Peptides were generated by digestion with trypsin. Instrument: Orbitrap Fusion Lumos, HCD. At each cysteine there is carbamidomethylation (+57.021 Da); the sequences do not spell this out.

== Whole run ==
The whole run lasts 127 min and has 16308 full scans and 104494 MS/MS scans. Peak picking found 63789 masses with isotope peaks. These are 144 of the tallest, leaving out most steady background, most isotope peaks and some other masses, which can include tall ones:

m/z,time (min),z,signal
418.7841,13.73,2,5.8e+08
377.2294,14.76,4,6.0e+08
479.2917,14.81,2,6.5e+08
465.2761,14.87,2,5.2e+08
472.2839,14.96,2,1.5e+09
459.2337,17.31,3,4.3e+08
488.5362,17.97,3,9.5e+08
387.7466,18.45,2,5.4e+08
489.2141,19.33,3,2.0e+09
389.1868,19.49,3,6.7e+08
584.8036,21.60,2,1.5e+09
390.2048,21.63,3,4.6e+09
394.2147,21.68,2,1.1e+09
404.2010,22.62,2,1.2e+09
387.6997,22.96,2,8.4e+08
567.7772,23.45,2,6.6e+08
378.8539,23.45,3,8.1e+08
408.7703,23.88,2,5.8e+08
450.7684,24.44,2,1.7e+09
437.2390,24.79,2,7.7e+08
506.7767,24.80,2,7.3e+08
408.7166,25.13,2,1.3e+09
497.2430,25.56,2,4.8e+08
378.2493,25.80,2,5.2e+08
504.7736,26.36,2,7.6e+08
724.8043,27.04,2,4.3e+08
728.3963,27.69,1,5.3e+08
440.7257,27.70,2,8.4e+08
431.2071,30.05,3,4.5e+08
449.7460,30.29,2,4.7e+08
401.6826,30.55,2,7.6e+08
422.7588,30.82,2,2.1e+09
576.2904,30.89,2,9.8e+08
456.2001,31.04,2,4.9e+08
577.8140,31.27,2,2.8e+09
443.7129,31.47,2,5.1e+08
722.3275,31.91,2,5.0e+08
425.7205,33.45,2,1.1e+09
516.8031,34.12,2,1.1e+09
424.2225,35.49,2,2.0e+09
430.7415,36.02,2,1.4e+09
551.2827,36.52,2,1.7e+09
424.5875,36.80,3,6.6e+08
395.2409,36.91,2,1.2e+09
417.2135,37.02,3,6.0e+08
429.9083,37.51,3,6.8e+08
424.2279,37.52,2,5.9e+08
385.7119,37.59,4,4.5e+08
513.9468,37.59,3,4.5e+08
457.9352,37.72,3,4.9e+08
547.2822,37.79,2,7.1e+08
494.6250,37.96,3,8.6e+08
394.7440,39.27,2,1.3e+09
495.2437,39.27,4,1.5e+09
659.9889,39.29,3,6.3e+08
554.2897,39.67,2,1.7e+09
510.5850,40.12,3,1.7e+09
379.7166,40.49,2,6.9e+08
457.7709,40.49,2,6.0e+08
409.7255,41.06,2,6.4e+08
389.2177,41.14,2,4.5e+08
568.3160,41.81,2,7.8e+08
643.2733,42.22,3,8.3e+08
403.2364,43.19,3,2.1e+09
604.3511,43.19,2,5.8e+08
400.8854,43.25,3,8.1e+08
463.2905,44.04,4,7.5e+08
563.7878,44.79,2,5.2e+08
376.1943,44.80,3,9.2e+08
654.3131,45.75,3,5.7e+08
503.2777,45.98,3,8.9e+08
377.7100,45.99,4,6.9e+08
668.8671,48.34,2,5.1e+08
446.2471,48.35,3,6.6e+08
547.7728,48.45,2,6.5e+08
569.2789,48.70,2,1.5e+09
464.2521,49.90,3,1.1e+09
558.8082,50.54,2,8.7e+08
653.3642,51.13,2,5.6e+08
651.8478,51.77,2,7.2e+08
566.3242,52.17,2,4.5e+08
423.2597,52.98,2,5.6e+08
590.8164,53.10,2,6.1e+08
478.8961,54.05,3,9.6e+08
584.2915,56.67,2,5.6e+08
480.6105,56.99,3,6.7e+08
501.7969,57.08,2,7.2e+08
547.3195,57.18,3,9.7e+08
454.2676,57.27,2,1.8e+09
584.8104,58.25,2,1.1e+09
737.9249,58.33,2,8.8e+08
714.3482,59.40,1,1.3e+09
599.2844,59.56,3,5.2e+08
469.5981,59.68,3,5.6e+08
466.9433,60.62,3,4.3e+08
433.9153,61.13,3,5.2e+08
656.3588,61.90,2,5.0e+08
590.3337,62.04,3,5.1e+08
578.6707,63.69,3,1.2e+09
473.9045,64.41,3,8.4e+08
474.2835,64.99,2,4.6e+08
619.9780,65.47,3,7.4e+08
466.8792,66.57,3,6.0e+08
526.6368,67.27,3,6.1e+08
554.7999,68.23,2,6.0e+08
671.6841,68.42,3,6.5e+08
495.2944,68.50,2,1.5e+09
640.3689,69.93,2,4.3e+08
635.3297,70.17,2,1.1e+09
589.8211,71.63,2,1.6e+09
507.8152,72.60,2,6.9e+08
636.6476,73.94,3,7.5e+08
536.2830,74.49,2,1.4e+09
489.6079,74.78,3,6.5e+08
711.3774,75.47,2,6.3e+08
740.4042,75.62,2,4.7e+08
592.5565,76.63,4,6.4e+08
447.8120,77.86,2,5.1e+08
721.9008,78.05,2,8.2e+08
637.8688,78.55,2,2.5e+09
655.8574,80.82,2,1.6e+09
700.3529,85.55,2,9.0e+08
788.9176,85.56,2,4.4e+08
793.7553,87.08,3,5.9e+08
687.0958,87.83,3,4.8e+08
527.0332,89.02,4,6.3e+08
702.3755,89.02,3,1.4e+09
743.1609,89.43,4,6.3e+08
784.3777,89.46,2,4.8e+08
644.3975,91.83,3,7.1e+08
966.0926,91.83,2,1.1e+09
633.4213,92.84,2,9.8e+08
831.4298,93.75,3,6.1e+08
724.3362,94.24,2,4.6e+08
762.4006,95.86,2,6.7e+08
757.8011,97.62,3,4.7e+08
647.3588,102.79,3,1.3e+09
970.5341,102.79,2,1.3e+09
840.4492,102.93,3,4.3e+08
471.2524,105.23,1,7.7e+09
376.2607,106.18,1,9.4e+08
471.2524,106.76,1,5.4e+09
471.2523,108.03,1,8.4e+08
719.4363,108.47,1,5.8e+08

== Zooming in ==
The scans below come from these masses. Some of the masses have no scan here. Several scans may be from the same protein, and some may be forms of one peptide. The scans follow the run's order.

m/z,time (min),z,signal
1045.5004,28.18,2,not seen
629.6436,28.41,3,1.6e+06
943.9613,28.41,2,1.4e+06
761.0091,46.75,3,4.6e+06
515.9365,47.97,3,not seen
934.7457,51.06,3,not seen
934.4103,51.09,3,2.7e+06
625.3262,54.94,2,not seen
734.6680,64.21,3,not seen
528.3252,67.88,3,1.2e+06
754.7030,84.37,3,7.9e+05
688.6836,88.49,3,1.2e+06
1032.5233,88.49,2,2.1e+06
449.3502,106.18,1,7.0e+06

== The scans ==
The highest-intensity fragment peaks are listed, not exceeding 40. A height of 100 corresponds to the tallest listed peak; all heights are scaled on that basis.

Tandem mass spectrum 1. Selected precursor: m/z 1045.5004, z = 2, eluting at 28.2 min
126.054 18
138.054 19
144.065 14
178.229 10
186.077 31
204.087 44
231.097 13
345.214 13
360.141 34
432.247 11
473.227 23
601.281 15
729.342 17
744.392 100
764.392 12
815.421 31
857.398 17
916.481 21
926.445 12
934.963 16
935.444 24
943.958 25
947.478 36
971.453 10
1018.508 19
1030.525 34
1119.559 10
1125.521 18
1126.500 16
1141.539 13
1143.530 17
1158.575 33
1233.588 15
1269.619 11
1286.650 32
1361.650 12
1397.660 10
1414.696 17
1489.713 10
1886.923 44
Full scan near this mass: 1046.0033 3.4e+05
Peak identities: 345.214: y_3 +PTK; 432.247: y_4 +S; 744.392: y_7 +PTN; 815.421: y_8 +A; 916.481: y_9 +T; 1030.525: y_10 +N; 1158.575: y_11 +Q; 1286.650: y_12 +Q; 1414.696: y_13 +Q; 764.392: y_14(2+) +L; 231.097: b_2 +TE; 360.141: b_3 +E; 473.227: b_4 +L; 601.281: b_5 +Q; 729.342: b_6 +Q; 857.398: b_7 +Q; 971.453: b_8 +N; 1143.530: b_10 +TA; 1141.539: y_11-NH3; 1269.619: y_12-NH3; 1397.660: y_13-NH3; 1125.521: b_10-H2O; 1126.500: b_10-NH3; 138.054: oxonium HexNAc fragment; 144.065: oxonium HexNAc fragment; 186.077: oxonium HexNAc-H2O; 204.087: oxonium HexNAc; 943.958: Y0(2+); 1886.923: Y0
Sequence: TEELQQQNTAPTNSPTK, carrying O-linked sugar of composition HexNAc1 (+203.079 Da) at an undetermined site (confidence 90%)

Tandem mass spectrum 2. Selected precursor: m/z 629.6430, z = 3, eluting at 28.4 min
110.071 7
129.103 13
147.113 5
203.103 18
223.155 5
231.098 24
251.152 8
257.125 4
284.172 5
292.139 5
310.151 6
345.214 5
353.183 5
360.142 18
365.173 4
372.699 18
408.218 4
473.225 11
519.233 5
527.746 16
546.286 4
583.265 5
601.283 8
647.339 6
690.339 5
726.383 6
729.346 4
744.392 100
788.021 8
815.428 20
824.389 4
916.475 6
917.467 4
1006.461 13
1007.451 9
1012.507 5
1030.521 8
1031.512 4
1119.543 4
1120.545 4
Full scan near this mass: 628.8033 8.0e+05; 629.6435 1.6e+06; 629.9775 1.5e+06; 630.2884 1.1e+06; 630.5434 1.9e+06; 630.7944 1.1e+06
Peak identities: 147.113: y_1 +K; 345.214: y_3 +PT; 546.286: y_5 +NS; 647.339: y_6 +T; 744.392: y_7 +P; 372.699: y_7(2+); 815.428: y_8 +A; 408.218: y_8(2+); 916.475: y_9 +T; 1030.521: y_10 +N; 231.098: b_2 +TE; 360.142: b_3 +E; 473.225: b_4 +L; 601.283: b_5 +Q; 729.346: b_6 +Q; 129.103: y_1-H2O; 726.383: y_7-H2O; 1012.507: y_10-H2O; 203.103: a_2; 257.125: internal-QQ
Sequence: TEELQQQNTAPTNSPTK (confidence 99%)

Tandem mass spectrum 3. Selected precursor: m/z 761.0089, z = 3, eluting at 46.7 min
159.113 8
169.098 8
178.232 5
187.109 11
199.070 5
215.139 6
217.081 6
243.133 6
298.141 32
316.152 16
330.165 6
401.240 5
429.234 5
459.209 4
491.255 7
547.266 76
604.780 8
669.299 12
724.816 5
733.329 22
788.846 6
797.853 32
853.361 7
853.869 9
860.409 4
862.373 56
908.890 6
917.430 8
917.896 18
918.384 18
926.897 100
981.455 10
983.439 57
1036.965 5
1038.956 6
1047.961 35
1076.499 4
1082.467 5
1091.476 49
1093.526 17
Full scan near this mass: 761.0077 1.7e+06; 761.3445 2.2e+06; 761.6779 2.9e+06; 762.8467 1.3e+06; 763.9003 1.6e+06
Peak identities: 491.255: y_3 +RCR; 1093.526: y_8; 547.266: y_8(2+); 604.780: y_9(2+) +D; 669.299: y_10(2+) +E; 733.329: y_11(2+) +Q; 797.853: y_12(2+) +E; 862.373: y_13(2+) +E; 926.897: y_14(2+) +E; 983.439: y_15(2+) +I; 1047.961: y_16(2+) +E; 1091.476: y_17(2+) +S; 187.109: b_2 +VS; 316.152: b_3 +E; 429.234: b_4 +I; 1076.499: y_8-NH3; 724.816: y_11-NH3(2+); 788.846: y_12-H2O(2+); 853.869: y_13-NH3(2+); 917.896: y_14-H2O(2+); 918.384: y_14-NH3(2+); 1038.956: y_16-H2O(2+); 1082.467: y_17-H2O(2+); 169.098: b_2-H2O; 298.141: b_3-H2O; 159.113: a_2; 401.240: a_4; 199.070: internal-SE-H2O; 215.139: internal-EI-CO; 217.081: internal-SE; 243.133: internal-EI; 330.165: internal-SEI; 459.209: internal-SEIE
Sequence: VSEIEEEQEDPYLNDRCR (confidence 99%)

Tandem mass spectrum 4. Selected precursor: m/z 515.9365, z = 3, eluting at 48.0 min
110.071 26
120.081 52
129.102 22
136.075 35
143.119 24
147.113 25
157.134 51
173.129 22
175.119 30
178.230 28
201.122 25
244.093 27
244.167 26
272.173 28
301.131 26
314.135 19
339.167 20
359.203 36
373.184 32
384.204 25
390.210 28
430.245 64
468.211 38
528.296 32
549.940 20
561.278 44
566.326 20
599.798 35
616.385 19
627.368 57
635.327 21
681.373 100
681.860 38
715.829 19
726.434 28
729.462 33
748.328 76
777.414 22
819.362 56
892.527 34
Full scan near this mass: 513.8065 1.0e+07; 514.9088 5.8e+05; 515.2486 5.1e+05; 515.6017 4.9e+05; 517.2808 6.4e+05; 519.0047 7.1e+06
Peak identities: 147.113: y_1 +K; 244.167: y_2 +P; 528.296: y_4 +FH; 627.368: y_5 +V; 726.434: y_6 +V; 373.184: b_3 +RES; 748.328: b_6 +PYD; 819.362: b_7 +A; 129.102: y_1-H2O; 314.135: internal-ESP; 384.204: internal-VFH; 110.071: Imm-H; 120.081: Imm-F; 136.075: Imm-Y
Sequence: RESPYDAVVFHPK picked at isotope +1 (confidence 99%)

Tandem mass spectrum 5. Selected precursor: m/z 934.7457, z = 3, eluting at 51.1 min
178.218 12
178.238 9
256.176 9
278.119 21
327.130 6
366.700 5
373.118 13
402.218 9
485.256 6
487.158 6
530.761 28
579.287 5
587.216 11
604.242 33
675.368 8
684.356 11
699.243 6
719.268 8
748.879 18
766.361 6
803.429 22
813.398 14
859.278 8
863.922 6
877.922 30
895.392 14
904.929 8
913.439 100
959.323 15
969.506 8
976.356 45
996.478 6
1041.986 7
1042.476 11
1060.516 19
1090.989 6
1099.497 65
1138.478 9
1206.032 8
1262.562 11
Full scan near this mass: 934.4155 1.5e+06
Peak identities: 278.119: y_2 +CV; 604.242: y_5 +PDN; 719.268: y_6 +D; 976.356: y_8 +PC; 256.176: b_2 +VR; 675.368: b_6; 366.700: b_7(2+) +G; 803.429: b_8 +A; 402.218: b_8(2+); 1060.516: b_10 +PC; 530.761: b_10(2+); 579.287: b_11(2+) +P; 684.356: b_13(2+) +PL; 748.879: b_14(2+) +E; 813.398: b_15(2+) +E; 877.922: b_16(2+) +E; 913.439: b_17(2+) +A; 1041.986: b_19(2+) +PC; 1099.497: b_20(2+) +D; 1262.562: b_23(2+) +PDN; 587.216: y_5-NH3; 959.323: y_8-NH3; 904.929: b_17-NH3(2+); 1090.989: b_20-NH3(2+); 327.130: internal-PDN; 373.118: internal-PCD; 699.243: internal-PCDPDN
Sequence: VRPANHGAPCPPLEEEAPCDPDNCV picked at isotope +1 (confidence 99%)

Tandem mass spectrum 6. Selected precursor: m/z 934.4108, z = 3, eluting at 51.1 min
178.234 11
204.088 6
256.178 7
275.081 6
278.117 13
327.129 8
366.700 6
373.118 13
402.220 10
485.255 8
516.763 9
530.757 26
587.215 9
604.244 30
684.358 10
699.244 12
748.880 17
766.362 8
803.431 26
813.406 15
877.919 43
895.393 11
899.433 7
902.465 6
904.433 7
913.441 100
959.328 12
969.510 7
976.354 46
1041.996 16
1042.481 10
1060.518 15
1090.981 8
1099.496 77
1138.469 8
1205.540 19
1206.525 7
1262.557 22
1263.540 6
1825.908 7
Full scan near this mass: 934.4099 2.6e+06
Peak identities: 278.117: y_2 +CV; 604.244: y_5 +PDN; 976.354: y_8 +PCD; 256.178: b_2 +VR; 366.700: b_7(2+); 803.431: b_8 +A; 402.220: b_8(2+); 1060.518: b_10 +PC; 530.757: b_10(2+); 684.358: b_13(2+) +PPL; 748.880: b_14(2+) +E; 813.406: b_15(2+) +E; 877.919: b_16(2+) +E; 913.441: b_17(2+) +A; 1041.996: b_19(2+) +PC; 1099.496: b_20(2+) +D; 1205.540: b_22(2+) +PD; 1262.557: b_23(2+) +N; 587.215: y_5-NH3; 959.328: y_8-NH3; 904.433: b_17-H2O(2+); 1090.981: b_20-NH3(2+); 275.081: internal-NC; 327.129: internal-PDN; 373.118: internal-PCD; 699.244: internal-PCDPDN
Sequence: VRPANHGAPCPPLEEEAPCDPDNCV (confidence 99%)

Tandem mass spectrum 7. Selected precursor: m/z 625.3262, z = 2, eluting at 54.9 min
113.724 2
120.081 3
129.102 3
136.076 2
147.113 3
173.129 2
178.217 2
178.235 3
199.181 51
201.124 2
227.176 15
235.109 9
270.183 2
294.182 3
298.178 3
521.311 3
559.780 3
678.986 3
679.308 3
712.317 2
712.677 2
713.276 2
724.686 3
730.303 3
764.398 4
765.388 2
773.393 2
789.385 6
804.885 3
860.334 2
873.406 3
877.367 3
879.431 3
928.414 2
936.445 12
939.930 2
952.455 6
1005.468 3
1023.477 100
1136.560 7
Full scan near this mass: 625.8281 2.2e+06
Peak identities: 147.113: y_1 +K; 294.182: y_2 +F; 521.311: y_4 +NL; 764.398: y_6 +NE; 879.431: y_7 +D; 936.445: y_8 +G; 1023.477: y_9 +S; 1136.560: y_10 +I; 227.176: b_2 +II; 129.102: y_1-H2O; 1005.468: y_9-H2O; 559.780: y_10-H2O(2+); 712.317: b_7-NH3; 199.181: a_2; 173.129: internal-IS-CO; 201.124: internal-IS; 120.081: Imm-F
Sequence: IISGDNENLFK (confidence 99%)

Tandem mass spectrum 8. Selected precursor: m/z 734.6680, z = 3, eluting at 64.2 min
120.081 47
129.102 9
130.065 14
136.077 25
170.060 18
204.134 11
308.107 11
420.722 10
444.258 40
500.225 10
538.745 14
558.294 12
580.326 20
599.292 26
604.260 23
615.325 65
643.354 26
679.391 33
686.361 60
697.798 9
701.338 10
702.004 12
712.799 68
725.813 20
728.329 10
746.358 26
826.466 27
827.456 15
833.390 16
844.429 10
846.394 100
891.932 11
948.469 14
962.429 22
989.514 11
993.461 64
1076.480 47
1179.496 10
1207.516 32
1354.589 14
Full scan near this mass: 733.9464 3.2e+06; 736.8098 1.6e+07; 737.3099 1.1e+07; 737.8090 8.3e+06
Peak identities: 444.258: y_4; 558.294: y_5 +N; 615.325: y_6 +G; 686.361: y_7 +A; 846.394: y_8 +C; 993.461: y_9 +F; 136.077: b_2(2+) +NR; 500.225: b_4 +ND; 599.292: b_5 +V; 746.358: b_6 +F; 833.390: b_7 +S; 962.429: b_8 +E; 1076.480: b_9 +N; 538.745: b_9(2+); 1207.516: b_10 +M; 604.260: b_10(2+); 1354.589: b_11 +F; 728.329: prec-NH3(3+); 308.107: internal-FC; 120.081: Imm-F
Sequence: NRNDVFSENMFCAGNPATR picked at isotope +2 (confidence 99%)

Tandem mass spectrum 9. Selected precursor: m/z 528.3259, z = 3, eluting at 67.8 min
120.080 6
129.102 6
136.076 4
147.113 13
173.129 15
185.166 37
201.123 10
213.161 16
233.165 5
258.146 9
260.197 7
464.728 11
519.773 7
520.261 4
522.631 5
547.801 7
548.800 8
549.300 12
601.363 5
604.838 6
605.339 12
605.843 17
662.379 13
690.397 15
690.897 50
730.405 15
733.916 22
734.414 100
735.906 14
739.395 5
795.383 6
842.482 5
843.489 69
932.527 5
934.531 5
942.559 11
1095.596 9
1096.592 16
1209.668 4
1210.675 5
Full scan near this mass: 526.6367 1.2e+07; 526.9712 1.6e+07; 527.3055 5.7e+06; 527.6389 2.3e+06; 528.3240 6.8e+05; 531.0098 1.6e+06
Peak identities: 147.113: y_1 +K; 260.197: y_2 +L; 258.146: b_2 +KE; 549.300: b_10(2+); 1210.675: b_11 +L; 605.843: b_11(2+); 662.379: b_12(2+) +L; 129.102: y_1-H2O
Sequence: KERPGSEVLTLLLK (confidence 65%)

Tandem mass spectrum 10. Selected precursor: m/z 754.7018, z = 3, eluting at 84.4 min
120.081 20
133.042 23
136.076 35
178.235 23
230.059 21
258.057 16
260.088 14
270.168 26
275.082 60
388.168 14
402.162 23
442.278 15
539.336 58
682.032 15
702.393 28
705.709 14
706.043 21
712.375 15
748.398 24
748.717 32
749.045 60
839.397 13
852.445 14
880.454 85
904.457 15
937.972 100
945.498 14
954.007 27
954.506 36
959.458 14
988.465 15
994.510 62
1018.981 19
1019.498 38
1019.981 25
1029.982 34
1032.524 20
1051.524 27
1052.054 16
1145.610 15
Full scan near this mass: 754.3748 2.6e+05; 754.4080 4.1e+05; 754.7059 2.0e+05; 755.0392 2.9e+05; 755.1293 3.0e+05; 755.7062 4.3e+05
Peak identities: 1032.524: y_9; 1145.610: y_10 +I; 880.454: y_16(2+); 937.972: y_17(2+) +D; 994.510: y_18(2+) +L; 1051.524: y_19(2+) +N; 275.082: b_2 +CN; 388.168: b_3 +L; 1029.982: b_18(2+); 258.057: b_2-NH3; 133.042: a_1; 260.088: internal-DGS
Sequence: CNLDGSELEVIDAMRNQLGK (confidence 90%)

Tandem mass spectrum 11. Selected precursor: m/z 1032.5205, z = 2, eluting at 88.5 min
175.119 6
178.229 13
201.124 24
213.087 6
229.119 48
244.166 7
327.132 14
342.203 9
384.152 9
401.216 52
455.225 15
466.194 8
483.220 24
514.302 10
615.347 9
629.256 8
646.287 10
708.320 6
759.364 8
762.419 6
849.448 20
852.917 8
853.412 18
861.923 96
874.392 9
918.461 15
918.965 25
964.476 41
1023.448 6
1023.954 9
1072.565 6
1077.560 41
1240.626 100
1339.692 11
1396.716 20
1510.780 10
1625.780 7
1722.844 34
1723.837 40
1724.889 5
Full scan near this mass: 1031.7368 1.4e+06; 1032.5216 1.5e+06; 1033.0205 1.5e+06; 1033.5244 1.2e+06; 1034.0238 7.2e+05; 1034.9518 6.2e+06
Peak identities: 175.119: y_1 +R; 401.216: y_3 +PE; 514.302: y_4 +L; 615.347: y_5 +T; 762.419: y_6 +F; 849.448: y_7 +S; 964.476: y_8 +D; 1077.560: y_9 +I; 1240.626: y_10 +Y; 1339.692: y_11 +V; 1396.716: y_12 +G; 1625.780: y_14 +DN; 1722.844: y_15 +P; 861.923: y_15(2+); 918.461: y_16(2+) +L; 229.119: b_2 +DL; 342.203: b_3 +L; 852.917: y_15-H2O(2+); 853.412: y_15-NH3(2+); 708.320: b_7-NH3; 201.124: a_2; 213.087: internal-PD; 327.132: internal-PDN; 384.152: internal-PDNG; 483.220: internal-PDNGV; 646.287: internal-PDNGVY; 918.965: y_16(2+) isotope; 1723.837: y_15 isotope
Sequence: DLLPDNGVYIDSFTLPER (confidence 99%)

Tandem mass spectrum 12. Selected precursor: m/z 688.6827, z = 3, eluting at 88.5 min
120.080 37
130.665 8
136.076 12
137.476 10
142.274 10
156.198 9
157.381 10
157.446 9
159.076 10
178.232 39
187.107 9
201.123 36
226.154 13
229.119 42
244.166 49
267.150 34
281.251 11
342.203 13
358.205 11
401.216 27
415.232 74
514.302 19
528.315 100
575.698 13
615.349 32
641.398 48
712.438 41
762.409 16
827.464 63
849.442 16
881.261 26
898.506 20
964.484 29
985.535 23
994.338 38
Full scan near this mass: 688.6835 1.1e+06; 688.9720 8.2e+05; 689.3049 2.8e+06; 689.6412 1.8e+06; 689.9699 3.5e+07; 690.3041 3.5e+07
Same neutral mass as scan 11, in a different charge state and at about the same time. The peaks in common include scan 11's b_2, b_3, y_3, y_4, y_5, y_6, y_7 and y_8.
Peak identities: 401.216: y_3 +PER; 514.302: y_4 +L; 615.349: y_5 +T; 762.409: y_6 +F; 849.442: y_7 +S; 964.484: y_8 +D; 229.119: b_2 +DL; 342.203: b_3 +L; 201.123: a_2; 120.080: Imm-F; 136.076: Imm-Y
Sequence: DLLPDNGVYIDSFTLPER (confidence 90%)

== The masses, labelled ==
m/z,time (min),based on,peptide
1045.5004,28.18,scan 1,"TEELQQQNTAPTNSPTK, carrying O-linked sugar of composition HexNAc1 (+203.079 Da) at an undetermined site"
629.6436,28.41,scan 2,TEELQQQNTAPTNSPTK
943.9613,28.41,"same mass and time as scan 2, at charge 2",TEELQQQNTAPTNSPTK
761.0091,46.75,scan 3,VSEIEEEQEDPYLNDRCR
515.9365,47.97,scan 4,RESPYDAVVFHPK picked at isotope +1
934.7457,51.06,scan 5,VRPANHGAPCPPLEEEAPCDPDNCV picked at isotope +1
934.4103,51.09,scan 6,VRPANHGAPCPPLEEEAPCDPDNCV
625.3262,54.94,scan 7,IISGDNENLFK
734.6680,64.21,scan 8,NRNDVFSENMFCAGNPATR picked at isotope +2
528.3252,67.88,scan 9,KERPGSEVLTLLLK (uncertain)
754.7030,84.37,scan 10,CNLDGSELEVIDAMRNQLGK
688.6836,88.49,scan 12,DLLPDNGVYIDSFTLPER
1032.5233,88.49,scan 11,DLLPDNGVYIDSFTLPER
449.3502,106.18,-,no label